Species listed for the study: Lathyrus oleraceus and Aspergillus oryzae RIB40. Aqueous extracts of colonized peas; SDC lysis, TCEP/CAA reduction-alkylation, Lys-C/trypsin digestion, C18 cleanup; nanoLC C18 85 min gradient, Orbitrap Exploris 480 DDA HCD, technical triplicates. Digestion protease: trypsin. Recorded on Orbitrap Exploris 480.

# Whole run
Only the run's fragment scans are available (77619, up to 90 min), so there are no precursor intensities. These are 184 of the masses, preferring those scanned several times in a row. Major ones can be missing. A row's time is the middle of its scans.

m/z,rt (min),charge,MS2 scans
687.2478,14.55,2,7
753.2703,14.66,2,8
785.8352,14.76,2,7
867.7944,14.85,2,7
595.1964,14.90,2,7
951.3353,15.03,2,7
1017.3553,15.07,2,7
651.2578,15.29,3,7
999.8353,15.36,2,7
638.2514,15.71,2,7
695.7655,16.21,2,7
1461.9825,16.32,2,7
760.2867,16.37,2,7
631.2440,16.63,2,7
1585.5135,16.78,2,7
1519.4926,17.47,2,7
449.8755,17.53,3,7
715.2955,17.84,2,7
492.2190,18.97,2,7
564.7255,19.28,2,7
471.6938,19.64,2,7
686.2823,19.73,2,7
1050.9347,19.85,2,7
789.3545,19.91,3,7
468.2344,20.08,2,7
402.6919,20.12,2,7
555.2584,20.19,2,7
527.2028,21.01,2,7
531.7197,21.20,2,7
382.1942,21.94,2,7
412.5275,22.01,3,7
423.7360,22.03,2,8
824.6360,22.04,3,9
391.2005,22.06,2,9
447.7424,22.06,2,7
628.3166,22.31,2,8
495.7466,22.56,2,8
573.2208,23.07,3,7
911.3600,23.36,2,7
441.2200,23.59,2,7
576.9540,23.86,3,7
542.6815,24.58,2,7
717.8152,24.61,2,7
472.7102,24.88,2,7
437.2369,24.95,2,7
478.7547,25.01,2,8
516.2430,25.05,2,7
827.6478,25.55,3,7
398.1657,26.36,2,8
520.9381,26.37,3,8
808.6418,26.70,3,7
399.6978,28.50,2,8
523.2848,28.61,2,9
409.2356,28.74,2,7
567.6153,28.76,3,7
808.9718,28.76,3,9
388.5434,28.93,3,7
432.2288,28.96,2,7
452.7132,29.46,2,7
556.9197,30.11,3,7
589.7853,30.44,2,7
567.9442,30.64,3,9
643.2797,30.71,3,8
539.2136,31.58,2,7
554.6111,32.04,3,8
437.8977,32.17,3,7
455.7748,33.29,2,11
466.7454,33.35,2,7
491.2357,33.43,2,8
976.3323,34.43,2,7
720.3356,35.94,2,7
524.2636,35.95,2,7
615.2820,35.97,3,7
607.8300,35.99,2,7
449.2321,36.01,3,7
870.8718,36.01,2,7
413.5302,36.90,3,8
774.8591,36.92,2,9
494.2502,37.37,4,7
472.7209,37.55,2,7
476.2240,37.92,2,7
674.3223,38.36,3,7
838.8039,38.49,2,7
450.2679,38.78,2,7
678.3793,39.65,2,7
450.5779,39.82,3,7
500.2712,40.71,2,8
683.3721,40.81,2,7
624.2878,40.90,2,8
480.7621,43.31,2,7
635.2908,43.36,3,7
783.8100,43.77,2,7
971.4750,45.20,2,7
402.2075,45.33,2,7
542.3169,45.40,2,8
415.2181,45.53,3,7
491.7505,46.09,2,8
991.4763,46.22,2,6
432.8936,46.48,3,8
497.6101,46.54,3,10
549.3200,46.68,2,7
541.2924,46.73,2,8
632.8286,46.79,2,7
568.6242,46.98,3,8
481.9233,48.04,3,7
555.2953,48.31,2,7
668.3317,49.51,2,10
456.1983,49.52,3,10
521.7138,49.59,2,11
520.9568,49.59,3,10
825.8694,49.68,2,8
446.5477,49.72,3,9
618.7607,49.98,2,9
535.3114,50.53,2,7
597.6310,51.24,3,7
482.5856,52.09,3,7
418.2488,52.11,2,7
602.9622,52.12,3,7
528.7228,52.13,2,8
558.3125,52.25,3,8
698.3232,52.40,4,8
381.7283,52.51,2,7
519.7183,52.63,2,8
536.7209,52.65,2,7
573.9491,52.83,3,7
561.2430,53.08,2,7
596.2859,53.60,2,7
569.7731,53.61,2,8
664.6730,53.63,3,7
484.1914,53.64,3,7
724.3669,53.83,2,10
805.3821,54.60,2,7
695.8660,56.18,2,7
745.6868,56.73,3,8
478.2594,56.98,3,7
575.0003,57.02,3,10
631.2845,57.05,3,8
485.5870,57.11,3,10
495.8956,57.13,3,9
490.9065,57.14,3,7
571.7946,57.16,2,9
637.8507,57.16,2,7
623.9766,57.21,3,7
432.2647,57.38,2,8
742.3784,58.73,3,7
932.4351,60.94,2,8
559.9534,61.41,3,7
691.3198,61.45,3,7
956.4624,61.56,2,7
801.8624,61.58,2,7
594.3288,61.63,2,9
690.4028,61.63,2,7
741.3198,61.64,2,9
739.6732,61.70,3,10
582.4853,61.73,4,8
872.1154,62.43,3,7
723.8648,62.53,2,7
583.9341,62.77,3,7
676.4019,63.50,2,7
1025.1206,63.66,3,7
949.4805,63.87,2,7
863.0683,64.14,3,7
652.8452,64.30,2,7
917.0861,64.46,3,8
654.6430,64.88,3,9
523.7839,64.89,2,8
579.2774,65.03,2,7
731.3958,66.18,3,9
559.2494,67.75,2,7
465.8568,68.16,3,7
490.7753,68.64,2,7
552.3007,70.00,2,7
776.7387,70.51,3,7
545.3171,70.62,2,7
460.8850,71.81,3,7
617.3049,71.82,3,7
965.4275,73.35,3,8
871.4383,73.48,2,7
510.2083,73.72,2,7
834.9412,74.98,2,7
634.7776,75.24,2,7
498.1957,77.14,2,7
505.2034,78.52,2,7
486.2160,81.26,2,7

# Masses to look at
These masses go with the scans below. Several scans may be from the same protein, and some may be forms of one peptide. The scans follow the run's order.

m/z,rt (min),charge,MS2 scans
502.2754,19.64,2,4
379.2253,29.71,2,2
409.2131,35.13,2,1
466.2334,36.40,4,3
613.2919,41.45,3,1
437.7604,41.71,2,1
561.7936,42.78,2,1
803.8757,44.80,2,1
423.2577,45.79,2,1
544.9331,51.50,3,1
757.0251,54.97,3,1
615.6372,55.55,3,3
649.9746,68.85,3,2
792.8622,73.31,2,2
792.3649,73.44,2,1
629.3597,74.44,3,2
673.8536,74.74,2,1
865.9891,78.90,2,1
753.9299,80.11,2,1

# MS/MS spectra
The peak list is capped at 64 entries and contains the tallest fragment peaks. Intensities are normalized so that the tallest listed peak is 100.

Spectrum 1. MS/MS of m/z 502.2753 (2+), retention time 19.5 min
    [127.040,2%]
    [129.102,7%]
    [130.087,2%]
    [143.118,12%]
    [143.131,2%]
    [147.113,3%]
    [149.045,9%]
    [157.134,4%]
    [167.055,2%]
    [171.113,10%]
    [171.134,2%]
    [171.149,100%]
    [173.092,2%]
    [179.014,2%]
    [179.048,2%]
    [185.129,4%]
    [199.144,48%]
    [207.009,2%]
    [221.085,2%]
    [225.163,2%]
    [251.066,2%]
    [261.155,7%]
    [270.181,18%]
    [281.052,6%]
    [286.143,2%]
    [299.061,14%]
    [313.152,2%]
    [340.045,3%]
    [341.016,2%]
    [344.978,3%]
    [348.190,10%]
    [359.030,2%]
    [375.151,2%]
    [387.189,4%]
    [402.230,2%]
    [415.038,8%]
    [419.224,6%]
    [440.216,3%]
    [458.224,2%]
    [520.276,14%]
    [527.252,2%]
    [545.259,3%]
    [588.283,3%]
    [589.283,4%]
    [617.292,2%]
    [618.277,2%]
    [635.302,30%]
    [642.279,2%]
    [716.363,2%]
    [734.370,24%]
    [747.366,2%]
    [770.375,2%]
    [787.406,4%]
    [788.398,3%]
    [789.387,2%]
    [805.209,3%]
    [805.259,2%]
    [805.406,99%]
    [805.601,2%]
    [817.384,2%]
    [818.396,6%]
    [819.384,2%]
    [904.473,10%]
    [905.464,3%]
Best hit: VVAVDTASNK
ID confidence: 99%
Next best: none in contention
From: Dipeptidyl peptidase 4 (dpp4, Q2UH35)
Peak identities:
mz,ion
147.113,y1
261.155,y2
348.190,y3
419.224,y4
520.276,y5
635.302,y6
734.370,y7
805.406,y8
904.473,y9
199.144,b2
270.181,b3
129.102,y1-H2O
130.087,y1-NH3
617.292,y6-H2O
618.277,y6-NH3
716.363,y7-H2O
787.406,y8-H2O
171.149,a2
143.118,internal VA-CO
171.113,internal VA
173.092,internal TA
375.151,internal DTAS
387.189,internal AVDT

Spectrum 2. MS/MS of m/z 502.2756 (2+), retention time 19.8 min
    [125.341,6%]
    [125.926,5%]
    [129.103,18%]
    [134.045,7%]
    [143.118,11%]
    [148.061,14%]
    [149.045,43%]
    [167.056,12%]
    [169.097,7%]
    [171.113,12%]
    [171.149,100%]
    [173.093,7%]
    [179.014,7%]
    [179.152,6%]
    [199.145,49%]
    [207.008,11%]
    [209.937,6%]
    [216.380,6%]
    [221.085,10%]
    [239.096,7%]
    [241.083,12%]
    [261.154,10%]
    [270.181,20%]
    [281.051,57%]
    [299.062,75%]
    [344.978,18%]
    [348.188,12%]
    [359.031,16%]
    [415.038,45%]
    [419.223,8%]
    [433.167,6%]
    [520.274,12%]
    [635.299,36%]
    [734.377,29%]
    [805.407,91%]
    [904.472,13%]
Same precursor as scan 1 and at about the same time. Recurring here: scan 1's y2, y3, y4, y5, y6, y7, y8 and y9.
Best hit: VVAVDTASNK
ID confidence: 99%
Next best: none in contention
From: Dipeptidyl peptidase 4 (dpp4, Q2UH35)
Peak identities:
mz,ion
261.154,y2
348.188,y3
419.223,y4
520.274,y5
635.299,y6
734.377,y7
805.407,y8
904.472,y9
199.145,b2
270.181,b3
129.103,y1-H2O
171.149,a2
143.118,internal VA-CO
171.113,internal VA
173.093,internal TA

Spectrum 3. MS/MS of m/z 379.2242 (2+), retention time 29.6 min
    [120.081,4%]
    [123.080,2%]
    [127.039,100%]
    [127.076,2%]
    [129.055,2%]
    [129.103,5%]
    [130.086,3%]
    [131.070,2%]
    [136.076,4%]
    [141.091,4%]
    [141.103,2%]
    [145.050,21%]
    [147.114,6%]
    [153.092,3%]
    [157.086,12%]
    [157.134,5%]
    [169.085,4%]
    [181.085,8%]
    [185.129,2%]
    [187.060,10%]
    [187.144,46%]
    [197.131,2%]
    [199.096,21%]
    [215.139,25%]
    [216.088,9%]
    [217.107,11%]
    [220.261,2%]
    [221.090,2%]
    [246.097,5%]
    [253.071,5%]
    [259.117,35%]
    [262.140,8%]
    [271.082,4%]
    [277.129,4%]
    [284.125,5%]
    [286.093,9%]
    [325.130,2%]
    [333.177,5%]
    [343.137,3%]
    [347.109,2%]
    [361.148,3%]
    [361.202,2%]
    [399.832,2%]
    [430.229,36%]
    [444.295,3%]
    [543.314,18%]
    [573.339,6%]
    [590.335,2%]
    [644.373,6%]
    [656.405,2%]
Best hit: TLIPADK
ID confidence: 99%
Next best: none in contention
From: Dipeptidyl peptidase 4 (dpp4, Q2UH35)
Peak identities:
mz,ion
147.114,y1
262.140,y2
333.177,y3
430.229,y4
543.314,y5
656.405,y6
215.139,b2
129.103,y1-H2O
130.086,y1-NH3
197.131,b2-H2O
187.144,a2
284.125,internal PAD

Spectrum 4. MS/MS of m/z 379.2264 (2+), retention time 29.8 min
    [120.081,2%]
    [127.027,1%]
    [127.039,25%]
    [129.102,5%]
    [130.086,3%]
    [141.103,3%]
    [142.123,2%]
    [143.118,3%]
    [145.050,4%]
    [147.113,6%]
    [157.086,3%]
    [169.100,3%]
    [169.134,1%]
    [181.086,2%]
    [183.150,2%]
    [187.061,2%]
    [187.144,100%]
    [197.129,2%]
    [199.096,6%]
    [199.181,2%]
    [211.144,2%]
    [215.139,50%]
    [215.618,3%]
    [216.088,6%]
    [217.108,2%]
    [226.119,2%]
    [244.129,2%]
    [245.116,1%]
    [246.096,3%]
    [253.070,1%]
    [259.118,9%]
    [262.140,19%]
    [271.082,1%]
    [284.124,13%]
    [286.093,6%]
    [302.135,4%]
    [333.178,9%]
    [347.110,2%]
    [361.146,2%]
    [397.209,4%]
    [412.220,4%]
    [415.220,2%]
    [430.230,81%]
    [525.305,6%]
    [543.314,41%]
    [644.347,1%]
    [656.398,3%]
The same precursor as scan 3 and at about the same time. Shared peaks include that scan's b2, y1, y2, y3, y4, y5 and y6.
Best hit: TLIPADK
ID confidence: 99%
Next best: none in contention
From: Dipeptidyl peptidase 4 (dpp4, Q2UH35)
Peak identities:
mz,ion
147.113,y1
262.140,y2
333.178,y3
430.230,y4
215.618,y4++
543.314,y5
656.398,y6
215.139,b2
129.102,y1-H2O
130.086,y1-NH3
244.129,y2-H2O
245.116,y2-NH3
412.220,y4-H2O
525.305,y5-H2O
197.129,b2-H2O
187.144,a2
183.150,internal IP-CO
211.144,internal IP
284.124,internal PAD
397.209,internal IPAD

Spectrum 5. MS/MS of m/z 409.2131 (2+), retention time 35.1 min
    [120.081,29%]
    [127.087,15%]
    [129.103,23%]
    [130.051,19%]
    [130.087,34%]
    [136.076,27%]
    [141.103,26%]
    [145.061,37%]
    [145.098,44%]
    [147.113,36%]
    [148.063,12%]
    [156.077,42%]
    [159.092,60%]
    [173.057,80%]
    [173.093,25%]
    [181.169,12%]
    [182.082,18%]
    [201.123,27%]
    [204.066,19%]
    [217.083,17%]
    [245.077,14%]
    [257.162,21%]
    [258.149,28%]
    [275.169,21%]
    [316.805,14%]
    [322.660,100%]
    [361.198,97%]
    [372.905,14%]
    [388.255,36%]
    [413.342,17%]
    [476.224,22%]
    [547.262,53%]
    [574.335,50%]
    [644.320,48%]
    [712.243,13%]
Best hit: DGAWLQK
ID confidence: 90%
Next best: none in contention
From: DNA, SC005 (AO090005001097, Q2UQU5)
Peak identities:
mz,ion
147.113,y1
275.169,y2
388.255,y3
574.335,y4
173.057,b2
129.103,y1-H2O
130.087,y1-NH3
257.162,y2-H2O
258.149,y2-NH3
145.061,a2
159.092,W immonium

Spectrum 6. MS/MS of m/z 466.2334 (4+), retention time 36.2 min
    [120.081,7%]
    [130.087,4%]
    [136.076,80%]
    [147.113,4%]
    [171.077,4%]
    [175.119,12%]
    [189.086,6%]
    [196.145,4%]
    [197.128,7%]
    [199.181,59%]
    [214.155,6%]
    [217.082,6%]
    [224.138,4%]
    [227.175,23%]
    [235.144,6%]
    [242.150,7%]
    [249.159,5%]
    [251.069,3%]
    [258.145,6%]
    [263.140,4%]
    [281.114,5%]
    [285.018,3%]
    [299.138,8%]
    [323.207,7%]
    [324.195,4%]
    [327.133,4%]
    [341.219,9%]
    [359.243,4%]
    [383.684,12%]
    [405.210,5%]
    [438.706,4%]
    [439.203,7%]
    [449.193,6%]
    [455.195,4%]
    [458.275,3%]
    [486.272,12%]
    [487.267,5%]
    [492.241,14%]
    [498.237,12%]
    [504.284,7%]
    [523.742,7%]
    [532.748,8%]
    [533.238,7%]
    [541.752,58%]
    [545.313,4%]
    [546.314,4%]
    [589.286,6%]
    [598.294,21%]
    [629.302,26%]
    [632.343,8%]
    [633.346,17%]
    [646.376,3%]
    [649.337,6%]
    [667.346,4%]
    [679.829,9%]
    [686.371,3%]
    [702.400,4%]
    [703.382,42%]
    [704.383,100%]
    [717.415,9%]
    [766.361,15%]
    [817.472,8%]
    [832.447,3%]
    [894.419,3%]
Best hit: QLVYYLSTQHHSTER
ID confidence: 99%
Next best: none in contention
From: Dipeptidyl peptidase 4 (dpp4, Q2UH35)
Peak identities:
mz,ion
175.119,y1
405.210,y3
492.241,y4
629.302,y5
766.361,y6
383.684,y6++
894.419,y7
498.237,y8++
541.752,y9++
598.294,y10++
679.829,y11++
242.150,b2
341.219,b3
504.284,b4
667.346,b5
438.706,y7-H2O++
439.203,y7-NH3++
532.748,y9-H2O++
533.238,y9-NH3++
589.286,y10-H2O++
224.138,b2-H2O
323.207,b3-H2O
324.195,b3-NH3
486.272,b4-H2O
649.337,b5-H2O
214.155,a2
171.077,internal ST-H2O
189.086,internal ST
235.144,internal VY-CO
263.140,internal VY
299.138,internal YY-CO
327.133,internal YY
136.076,Y immonium

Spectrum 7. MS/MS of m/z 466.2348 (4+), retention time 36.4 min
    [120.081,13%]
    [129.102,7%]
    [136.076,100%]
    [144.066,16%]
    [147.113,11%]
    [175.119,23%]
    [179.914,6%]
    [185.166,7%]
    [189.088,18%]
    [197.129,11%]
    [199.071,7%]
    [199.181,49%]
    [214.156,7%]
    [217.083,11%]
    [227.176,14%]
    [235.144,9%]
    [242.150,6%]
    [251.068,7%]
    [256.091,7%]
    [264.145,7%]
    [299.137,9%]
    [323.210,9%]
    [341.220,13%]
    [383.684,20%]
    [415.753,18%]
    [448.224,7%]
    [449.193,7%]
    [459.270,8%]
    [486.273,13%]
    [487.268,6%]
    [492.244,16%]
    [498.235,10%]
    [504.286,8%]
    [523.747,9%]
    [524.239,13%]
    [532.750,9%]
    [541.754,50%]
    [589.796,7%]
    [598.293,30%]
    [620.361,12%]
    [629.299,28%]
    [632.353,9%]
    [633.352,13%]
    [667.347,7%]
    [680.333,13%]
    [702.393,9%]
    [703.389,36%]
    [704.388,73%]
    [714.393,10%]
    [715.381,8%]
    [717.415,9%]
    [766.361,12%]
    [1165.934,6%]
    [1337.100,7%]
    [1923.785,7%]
The same precursor as scan 6 and at about the same time. The peaks in common include scan 6's y1, y4, y5, y6, y6++, y8++, y9++ and y10++.
Best hit: QLVYYLSTQHHSTER
ID confidence: 99%
Next best: none in contention
From: Dipeptidyl peptidase 4 (dpp4, Q2UH35)
Peak identities:
mz,ion
175.119,y1
492.244,y4
629.299,y5
766.361,y6
383.684,y6++
498.235,y8++
541.754,y9++
598.293,y10++
242.150,b2
341.220,b3
504.286,b4
667.347,b5
532.750,y9-H2O++
323.210,b3-H2O
486.273,b4-H2O
214.156,a2
189.088,internal ST
136.076,Y immonium

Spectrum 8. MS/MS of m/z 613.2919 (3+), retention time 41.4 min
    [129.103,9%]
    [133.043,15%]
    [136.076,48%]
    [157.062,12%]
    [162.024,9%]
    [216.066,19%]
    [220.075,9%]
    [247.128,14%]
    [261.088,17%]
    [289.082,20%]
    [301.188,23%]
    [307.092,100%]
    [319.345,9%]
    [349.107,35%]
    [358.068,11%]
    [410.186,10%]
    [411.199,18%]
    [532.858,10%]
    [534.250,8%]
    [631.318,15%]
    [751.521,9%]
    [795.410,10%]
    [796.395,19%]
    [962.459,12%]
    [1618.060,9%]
Best hit: not identified

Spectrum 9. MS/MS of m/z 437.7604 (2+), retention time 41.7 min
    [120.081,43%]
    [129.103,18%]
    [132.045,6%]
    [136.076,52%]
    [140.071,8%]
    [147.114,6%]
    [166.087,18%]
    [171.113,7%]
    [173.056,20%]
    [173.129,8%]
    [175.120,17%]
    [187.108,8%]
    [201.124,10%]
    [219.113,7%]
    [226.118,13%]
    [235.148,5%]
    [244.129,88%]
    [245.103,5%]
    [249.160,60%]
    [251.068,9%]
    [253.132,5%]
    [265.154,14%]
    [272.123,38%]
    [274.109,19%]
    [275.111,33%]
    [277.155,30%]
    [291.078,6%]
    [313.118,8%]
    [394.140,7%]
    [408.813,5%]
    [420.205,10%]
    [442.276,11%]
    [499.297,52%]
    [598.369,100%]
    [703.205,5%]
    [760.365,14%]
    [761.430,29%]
Best hit: IYVGPGLR
ID confidence: 95%
Next best: none in contention
From: DNA, SC005 (AO090005001097, Q2UQU5)
Peak identities:
mz,ion
175.120,y1
442.276,y4
499.297,y5
598.369,y6
761.430,y7
277.155,b2
249.160,a2
171.113,internal GL
136.076,Y immonium

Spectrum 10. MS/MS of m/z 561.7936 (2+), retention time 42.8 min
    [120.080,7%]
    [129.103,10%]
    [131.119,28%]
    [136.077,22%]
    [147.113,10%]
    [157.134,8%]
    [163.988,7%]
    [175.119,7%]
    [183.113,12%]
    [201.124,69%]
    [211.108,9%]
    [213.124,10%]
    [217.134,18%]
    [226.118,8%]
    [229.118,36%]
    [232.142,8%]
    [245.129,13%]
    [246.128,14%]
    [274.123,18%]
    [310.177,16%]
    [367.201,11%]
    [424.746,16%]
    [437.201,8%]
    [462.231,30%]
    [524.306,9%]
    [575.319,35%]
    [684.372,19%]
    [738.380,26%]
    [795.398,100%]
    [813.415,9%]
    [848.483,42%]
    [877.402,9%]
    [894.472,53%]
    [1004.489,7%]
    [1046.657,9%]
Best hit: EVVGYLTEGR
ID confidence: 99%
Next best: none in contention
From: DNA, SC005 (AO090005001097, Q2UQU5)
Peak identities:
mz,ion
175.119,y1
232.142,y2
462.231,y4
575.319,y5
738.380,y6
795.398,y7
894.472,y8
229.118,b2
211.108,b2-H2O
310.177,b3-H2O
367.201,b4-H2O
201.124,a2
136.077,Y immonium

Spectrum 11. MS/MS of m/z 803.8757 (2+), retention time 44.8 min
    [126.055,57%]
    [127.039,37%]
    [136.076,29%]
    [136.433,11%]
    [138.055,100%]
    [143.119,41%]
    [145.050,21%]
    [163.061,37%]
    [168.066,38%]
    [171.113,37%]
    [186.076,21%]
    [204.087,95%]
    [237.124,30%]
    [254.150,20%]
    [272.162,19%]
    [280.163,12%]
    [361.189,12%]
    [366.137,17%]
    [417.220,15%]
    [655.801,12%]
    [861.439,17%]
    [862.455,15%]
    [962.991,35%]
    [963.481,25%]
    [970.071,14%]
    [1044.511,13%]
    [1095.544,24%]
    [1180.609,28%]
Best hit: none found

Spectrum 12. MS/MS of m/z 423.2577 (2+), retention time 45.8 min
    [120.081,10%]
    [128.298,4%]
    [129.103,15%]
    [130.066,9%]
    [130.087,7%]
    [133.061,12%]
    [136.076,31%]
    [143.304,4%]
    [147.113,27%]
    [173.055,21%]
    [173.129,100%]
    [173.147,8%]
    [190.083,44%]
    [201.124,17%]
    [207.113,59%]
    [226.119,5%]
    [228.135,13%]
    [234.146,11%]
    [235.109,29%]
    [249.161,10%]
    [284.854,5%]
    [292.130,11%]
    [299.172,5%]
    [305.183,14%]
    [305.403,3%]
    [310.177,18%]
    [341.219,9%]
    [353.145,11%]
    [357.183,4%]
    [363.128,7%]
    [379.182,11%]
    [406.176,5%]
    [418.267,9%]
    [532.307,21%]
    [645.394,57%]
Best hit: SLLNIASK
ID confidence: 99%
Next best: none in contention
From: Dipeptidyl peptidase 4 (dpp4, Q2UH35)
Peak identities:
mz,ion
147.113,y1
234.146,y2
305.183,y3
418.267,y4
532.307,y5
645.394,y6
201.124,b2
129.103,y1-H2O
130.087,y1-NH3
173.129,a2
228.135,internal LN
299.172,internal NIA
341.219,internal LLN

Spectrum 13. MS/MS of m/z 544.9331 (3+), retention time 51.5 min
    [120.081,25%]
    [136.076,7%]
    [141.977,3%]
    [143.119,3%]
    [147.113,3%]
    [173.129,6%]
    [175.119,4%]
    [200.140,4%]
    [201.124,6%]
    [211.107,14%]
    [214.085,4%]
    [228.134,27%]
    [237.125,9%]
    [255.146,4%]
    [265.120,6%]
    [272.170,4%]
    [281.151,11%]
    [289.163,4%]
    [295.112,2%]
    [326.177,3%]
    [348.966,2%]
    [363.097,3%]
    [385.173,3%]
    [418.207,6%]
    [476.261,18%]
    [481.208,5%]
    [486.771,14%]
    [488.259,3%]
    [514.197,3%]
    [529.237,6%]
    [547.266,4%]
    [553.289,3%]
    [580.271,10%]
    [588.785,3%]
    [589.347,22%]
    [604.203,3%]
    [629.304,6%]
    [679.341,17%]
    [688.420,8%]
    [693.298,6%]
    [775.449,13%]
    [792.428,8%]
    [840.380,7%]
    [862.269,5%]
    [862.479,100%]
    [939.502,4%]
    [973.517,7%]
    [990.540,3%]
Best hit: DIDHVVIFM(ox)QENR as its M+1 isotope
ID confidence: 99%
Next best: none in contention
From: DNA, SC005 (AO090005001097, Q2UQU5)
Peak identities:
mz,ion
175.119,y1
289.163,y2
418.207,y3
693.298,y5
840.380,y6
481.208,b4
580.271,b5
679.341,b6
792.428,b7
939.502,b8
529.237,y4-NH3
265.120,y4-NH3++
629.304,y5-CH4SO
211.107,b2-H2O
201.124,a2
120.081,F immonium

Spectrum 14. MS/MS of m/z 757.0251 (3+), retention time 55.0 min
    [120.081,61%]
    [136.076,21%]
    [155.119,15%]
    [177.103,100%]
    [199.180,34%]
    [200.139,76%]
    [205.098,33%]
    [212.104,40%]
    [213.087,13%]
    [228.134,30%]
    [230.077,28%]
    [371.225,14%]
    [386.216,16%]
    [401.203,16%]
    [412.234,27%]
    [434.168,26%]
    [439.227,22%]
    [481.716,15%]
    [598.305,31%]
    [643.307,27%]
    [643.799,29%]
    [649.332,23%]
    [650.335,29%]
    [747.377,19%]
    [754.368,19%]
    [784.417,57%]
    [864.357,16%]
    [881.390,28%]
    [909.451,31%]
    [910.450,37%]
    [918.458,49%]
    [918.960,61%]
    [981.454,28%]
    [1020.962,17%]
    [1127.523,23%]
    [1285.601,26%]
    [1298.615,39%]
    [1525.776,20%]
Best hit: GFNDPNVQVNDDGLSVWHQK
ID confidence: 90%
Next best: none in contention
From: DNA, SC005 (AO090005001097, Q2UQU5)
Peak identities:
mz,ion
412.234,y3
598.305,y4
784.417,y6
1298.615,y11
918.458,y16++
205.098,b2
434.168,b4
754.368,y13-H2O++
909.451,y16-H2O++
177.103,a2
120.081,F immonium
918.960,y16++ iso1

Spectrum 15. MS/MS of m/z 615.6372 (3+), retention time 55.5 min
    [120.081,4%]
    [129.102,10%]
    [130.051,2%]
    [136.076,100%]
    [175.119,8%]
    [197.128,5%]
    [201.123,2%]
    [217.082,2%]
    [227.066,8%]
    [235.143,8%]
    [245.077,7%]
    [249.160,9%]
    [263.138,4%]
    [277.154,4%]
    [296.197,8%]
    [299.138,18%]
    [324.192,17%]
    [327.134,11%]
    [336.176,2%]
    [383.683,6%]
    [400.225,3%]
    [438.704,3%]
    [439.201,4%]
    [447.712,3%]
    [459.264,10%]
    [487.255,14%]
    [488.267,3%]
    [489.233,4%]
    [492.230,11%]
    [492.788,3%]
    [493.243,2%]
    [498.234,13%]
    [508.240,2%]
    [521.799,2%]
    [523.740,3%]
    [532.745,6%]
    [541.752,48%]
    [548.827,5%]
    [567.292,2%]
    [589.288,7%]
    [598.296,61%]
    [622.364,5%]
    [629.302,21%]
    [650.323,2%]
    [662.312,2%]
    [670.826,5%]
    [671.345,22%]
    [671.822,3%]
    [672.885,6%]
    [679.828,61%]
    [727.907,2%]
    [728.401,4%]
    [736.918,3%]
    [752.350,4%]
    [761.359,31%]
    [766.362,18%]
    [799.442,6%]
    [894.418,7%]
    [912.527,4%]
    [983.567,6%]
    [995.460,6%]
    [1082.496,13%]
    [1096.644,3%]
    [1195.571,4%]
Relative to scan 6, the neutral mass is about 17.01 Da lighter. The peaks in common include scan 6's y5, y6, y6++, y7, y8++, y9++, y10++ and y11++. Moved by the same mass: that scan's b5 to 650.323.
Best hit: (pyro)-QLVYYLSTQHHSTER
ID confidence: 99%
Next best: none in contention
From: Dipeptidyl peptidase 4 (dpp4, Q2UH35)
Peak identities:
mz,ion
175.119,y1
629.302,y5
766.362,y6
383.683,y6++
894.418,y7
447.712,y7++
995.460,y8
498.234,y8++
1082.496,y9
541.752,y9++
1195.571,y10
598.296,y10++
679.828,y11++
761.359,y12++
324.192,b3
487.255,b4
650.323,b5
438.704,y7-H2O++
439.201,y7-NH3++
489.233,y8-H2O++
532.745,y9-H2O++
589.288,y10-H2O++
670.826,y11-H2O++
752.350,y12-H2O++
197.128,a2
296.197,a3
201.123,internal LS
235.143,internal VY-CO
249.160,internal YL-CO
263.138,internal VY
277.154,internal YL
299.138,internal YY-CO
327.134,internal YY
136.076,Y immonium

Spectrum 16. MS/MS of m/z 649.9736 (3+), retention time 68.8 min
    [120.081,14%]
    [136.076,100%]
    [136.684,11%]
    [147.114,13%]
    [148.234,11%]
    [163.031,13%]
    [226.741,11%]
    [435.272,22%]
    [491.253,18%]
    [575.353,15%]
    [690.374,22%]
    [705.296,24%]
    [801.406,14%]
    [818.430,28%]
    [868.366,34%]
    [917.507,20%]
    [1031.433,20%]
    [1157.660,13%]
Best hit: HSFFADYYVQDVESLK
ID confidence: 90%
Next best: none in contention
From: Dipeptidyl peptidase 4 (dpp4, Q2UH35)
Peak identities:
mz,ion
147.114,y1
575.353,y5
690.374,y6
818.430,y7
917.507,y8
705.296,b6
868.366,b7
1031.433,b8
801.406,y7-NH3
120.081,F immonium
136.076,Y immonium

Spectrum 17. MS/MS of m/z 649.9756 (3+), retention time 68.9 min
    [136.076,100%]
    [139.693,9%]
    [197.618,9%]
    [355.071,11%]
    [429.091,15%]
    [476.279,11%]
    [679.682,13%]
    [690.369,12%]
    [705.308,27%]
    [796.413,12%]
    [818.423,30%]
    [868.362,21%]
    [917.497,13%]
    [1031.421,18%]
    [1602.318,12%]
The same precursor as scan 16 and at about the same time. Recurring here: scan 16's b6, b7, b8, y6, y7 and y8.
Best hit: HSFFADYYVQDVESLK
ID confidence: 90%
Next best: none in contention
From: Dipeptidyl peptidase 4 (dpp4, Q2UH35)
Peak identities:
mz,ion
476.279,y4
690.369,y6
818.423,y7
917.497,y8
705.308,b6
868.362,b7
1031.421,b8
136.076,Y immonium

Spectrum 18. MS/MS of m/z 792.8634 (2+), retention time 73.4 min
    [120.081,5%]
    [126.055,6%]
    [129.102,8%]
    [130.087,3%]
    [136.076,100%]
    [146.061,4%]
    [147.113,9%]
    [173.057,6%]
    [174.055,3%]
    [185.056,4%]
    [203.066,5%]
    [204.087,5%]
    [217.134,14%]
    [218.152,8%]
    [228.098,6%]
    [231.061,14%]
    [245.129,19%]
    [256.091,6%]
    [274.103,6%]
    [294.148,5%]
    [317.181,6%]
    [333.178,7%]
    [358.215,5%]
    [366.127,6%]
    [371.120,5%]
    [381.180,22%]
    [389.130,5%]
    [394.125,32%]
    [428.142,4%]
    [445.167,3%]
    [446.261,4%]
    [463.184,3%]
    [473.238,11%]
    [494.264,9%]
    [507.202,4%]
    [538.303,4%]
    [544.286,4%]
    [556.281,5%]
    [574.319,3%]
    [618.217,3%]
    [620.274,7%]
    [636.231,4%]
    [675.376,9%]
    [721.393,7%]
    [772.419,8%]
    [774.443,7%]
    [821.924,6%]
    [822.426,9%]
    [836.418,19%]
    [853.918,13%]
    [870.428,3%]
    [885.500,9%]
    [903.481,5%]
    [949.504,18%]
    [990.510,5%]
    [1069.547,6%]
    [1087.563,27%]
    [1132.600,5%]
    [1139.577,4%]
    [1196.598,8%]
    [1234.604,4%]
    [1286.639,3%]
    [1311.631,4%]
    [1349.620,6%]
Best hit: DGTDGW(kyn)LDNLLSM(ox)K
ID confidence: 90%
Next best: none in contention
From: Dipeptidyl peptidase 4 (dpp4, Q2UH35)
Peak identities:
mz,ion
147.113,y1
294.148,y2
381.180,y3
494.264,y4
721.393,y6
836.418,y7
949.504,y8
1139.577,y9
1196.598,y10
1311.631,y11
173.057,b2
274.103,b3
389.130,b4
636.231,b6
129.102,y1-H2O
130.087,y1-NH3
317.181,y3-CH4SO
772.419,y7-CH4SO
885.500,y8-CH4SO
1132.600,y10-CH4SO
256.091,b3-H2O
371.120,b4-H2O
428.142,b5-H2O
618.217,b6-H2O

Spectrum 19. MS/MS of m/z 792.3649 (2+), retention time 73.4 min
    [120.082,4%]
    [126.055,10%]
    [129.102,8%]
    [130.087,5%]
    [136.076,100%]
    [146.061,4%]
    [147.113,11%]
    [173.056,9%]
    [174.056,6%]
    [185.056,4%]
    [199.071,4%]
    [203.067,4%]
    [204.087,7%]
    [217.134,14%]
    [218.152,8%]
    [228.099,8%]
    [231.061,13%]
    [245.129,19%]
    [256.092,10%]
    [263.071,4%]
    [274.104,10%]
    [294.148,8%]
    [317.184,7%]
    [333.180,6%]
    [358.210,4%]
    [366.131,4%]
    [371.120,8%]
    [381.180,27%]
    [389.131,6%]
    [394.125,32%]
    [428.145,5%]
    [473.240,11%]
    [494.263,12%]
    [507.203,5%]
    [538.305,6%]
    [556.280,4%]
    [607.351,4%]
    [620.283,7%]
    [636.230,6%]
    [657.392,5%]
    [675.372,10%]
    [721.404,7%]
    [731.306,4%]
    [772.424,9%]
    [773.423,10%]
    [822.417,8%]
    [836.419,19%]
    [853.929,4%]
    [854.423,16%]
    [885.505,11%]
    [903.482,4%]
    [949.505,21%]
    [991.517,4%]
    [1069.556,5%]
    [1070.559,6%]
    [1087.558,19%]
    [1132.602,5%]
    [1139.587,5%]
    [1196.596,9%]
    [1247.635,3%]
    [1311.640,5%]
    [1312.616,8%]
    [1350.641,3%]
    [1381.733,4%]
Best hit: DGTDGWLDNLLSM(ox)K as its M+3 isotope
ID confidence: 90%
Next best: none in contention
From: Dipeptidyl peptidase 4 (dpp4, Q2UH35)
Peak identities:
mz,ion
147.113,y1
294.148,y2
381.180,y3
494.263,y4
607.351,y5
836.419,y7
949.505,y8
173.056,b2
274.104,b3
389.131,b4
129.102,y1-H2O
130.087,y1-NH3
317.184,y3-CH4SO
657.392,y6-CH4SO
772.424,y7-CH4SO
885.505,y8-CH4SO
256.092,b3-H2O
371.120,b4-H2O
428.145,b5-H2O
773.423,y7-CH4SO iso1

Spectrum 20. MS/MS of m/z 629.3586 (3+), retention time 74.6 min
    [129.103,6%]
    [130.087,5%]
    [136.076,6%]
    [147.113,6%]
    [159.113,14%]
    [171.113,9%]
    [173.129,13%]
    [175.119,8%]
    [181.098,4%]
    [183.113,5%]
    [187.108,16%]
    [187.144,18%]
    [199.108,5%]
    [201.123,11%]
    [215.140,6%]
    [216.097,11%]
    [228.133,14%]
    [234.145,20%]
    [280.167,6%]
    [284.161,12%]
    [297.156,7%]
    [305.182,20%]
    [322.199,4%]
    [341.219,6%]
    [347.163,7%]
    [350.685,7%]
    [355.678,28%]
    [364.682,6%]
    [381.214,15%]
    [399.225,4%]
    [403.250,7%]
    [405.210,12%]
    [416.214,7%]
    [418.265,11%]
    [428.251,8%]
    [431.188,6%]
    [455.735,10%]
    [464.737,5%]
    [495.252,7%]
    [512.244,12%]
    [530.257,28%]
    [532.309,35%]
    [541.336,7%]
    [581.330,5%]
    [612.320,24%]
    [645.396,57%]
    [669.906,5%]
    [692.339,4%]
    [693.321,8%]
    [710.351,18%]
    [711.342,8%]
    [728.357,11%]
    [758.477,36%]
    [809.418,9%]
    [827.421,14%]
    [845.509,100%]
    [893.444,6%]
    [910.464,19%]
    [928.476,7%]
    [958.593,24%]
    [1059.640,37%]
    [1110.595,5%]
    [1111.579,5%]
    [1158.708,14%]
Relative to scan 12, the neutral mass is about 1040.55 Da heavier. Recurring here: scan 12's y1, y2, y3, y4, y5 and y6.
Best hit: VSQTNPTVTLSLLNIASK
ID confidence: 99%
Next best: none in contention
From: Dipeptidyl peptidase 4 (dpp4, Q2UH35)
Peak identities:
mz,ion
147.113,y1
234.145,y2
305.182,y3
418.265,y4
532.309,y5
645.396,y6
758.477,y7
845.509,y8
958.593,y9
1059.640,y10
1158.708,y11
187.108,b2
416.214,b4
530.257,b5
728.357,b7
827.421,b8
928.476,b9
129.103,y1-H2O
130.087,y1-NH3
201.123,y4-NH3++
669.906,y13-H2O++
297.156,b3-H2O
512.244,b5-H2O
710.351,b7-H2O
809.418,b8-H2O
910.464,b9-H2O
159.113,a2
171.113,internal PT-CO
181.098,internal PT-H2O
187.144,internal TL-CO
199.108,internal PT
215.140,internal TL
216.097,internal SQ
228.133,internal LN
341.219,internal LLN
399.225,internal PTVT
428.251,internal SLLN
431.188,internal SQTN

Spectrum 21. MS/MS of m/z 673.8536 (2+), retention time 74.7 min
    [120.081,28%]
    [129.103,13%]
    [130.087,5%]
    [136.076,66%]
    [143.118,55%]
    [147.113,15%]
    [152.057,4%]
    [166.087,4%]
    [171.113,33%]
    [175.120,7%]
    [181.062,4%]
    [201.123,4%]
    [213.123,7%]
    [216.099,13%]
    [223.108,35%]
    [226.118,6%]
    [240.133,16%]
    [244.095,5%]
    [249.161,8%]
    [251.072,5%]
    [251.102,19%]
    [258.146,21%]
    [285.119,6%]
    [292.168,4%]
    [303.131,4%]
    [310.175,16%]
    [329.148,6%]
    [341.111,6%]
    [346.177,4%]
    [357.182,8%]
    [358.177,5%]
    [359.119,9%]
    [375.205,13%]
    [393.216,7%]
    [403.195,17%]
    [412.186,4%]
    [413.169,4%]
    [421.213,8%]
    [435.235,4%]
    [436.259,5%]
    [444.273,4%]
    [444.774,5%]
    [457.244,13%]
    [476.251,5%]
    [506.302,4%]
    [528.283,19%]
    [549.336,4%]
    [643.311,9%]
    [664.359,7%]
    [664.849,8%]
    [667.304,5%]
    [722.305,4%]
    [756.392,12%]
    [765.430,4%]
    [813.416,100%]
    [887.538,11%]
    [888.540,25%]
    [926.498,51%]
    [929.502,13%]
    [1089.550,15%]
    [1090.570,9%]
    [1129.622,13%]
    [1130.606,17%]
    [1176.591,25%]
Best hit: GLSYLGLDAFYK
ID confidence: 99%
Next best: none in contention
From: DNA, SC005 (AO090005001097, Q2UQU5)
Peak identities:
mz,ion
147.113,y1
310.175,y2
457.244,y3
528.283,y4
643.311,y5
756.392,y6
813.416,y7
926.498,y8
1089.550,y9
1176.591,y10
171.113,b2
258.146,b3
421.213,b4
129.103,y1-H2O
130.087,y1-NH3
292.168,y2-H2O
240.133,b3-H2O
403.195,b4-H2O
143.118,a2
664.849,parent-H2O++
201.123,internal LS
223.108,internal SY-CO
251.102,internal SY
120.081,F immonium
136.076,Y immonium

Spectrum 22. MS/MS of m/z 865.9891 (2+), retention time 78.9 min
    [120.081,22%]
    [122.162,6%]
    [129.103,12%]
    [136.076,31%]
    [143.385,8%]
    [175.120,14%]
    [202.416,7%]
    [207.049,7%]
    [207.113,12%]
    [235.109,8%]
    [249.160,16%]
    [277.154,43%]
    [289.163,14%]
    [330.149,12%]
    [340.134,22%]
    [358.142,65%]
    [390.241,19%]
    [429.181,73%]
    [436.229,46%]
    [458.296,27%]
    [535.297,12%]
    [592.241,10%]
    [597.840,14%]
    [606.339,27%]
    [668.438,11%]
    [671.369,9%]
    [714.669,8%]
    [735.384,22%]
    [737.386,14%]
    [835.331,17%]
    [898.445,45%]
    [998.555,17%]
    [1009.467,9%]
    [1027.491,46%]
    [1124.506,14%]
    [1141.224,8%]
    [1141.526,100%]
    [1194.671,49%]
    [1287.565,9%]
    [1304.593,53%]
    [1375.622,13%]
Best hit: LYLFPVSGGEPIPLTK
ID confidence: 90%
Next best: none in contention
From: Dipeptidyl peptidase 4 (dpp4, Q2UH35)
Peak identities:
mz,ion
458.296,y4
668.438,y6
998.555,y10
1194.671,y12
597.840,y12++
671.369,y13++
277.154,b2
390.241,b3
129.103,y1-H2O
249.160,a2
120.081,F immonium
136.076,Y immonium

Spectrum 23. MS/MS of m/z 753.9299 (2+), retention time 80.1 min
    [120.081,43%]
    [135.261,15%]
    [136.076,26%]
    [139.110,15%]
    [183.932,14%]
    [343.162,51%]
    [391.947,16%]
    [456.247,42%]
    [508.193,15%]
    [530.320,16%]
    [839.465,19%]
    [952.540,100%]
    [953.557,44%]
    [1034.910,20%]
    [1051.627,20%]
Best hit: VTSAPVLALPYFTK
ID confidence: 50%
Next best: none in contention
From: Reverse transcriptase/retrotransposon-derived protein RNase H-like domain-containing protein (KIW84_065383, A0A9D5A7C9, Pisum sativum), if the peptide is right
Peak identities:
mz,ion
839.465,y7
952.540,y8
1051.627,y9
456.247,b5
120.081,F immonium
136.076,Y immonium

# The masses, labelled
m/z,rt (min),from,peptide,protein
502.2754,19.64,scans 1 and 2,VVAVDTASNK,dpp4
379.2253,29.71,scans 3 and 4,TLIPADK,dpp4
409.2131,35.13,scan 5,DGAWLQK,"DNA, SC005 (Q2UQU5)"
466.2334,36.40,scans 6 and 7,QLVYYLSTQHHSTER,dpp4
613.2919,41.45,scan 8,unassigned,-
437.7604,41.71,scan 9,IYVGPGLR,"DNA, SC005 (Q2UQU5)"
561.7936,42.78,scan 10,EVVGYLTEGR,"DNA, SC005 (Q2UQU5)"
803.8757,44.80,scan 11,unassigned,-
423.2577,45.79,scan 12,SLLNIASK,dpp4
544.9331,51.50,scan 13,DIDHVVIFM(ox)QENR as its M+1 isotope,"DNA, SC005 (Q2UQU5)"
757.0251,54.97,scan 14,GFNDPNVQVNDDGLSVWHQK,"DNA, SC005 (Q2UQU5)"
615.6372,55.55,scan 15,(pyro)-QLVYYLSTQHHSTER,dpp4
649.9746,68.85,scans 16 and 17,HSFFADYYVQDVESLK,dpp4
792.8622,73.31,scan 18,DGTDGW(kyn)LDNLLSM(ox)K,dpp4
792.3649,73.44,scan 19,DGTDGWLDNLLSM(ox)K as its M+3 isotope,dpp4
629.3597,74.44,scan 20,VSQTNPTVTLSLLNIASK,dpp4
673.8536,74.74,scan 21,GLSYLGLDAFYK,"DNA, SC005 (Q2UQU5)"
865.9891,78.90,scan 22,LYLFPVSGGEPIPLTK,dpp4
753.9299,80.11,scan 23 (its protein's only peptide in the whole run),VTSAPVLALPYFTK (only a guess),"Reverse transcriptase/retrotransposon-derived protein RNase H-like domain-containing protein (A0A9D5A7C9), if the peptide is right (rests on one peptide)"

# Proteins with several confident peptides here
- Scans 1, 2, 3, 4, 6, 7, 12, 15, 16, 17, 18, 19, 20 and 22: 8 peptides of Dipeptidyl peptidase 4 (dpp4, Q2UH35). These scans cover residues 84-90, 121-136, 255-272, 316-325, 333-346, 372-387 and 403-417 of its 771 residues.
- Scans 5, 9, 10, 13, 14 and 21: 6 peptides of DNA, SC005 (AO090005001097, Q2UQU5). These scans cover residues 15-27, 41-60, 249-260, 289-295, 350-357 and 480-489 of its 632 residues.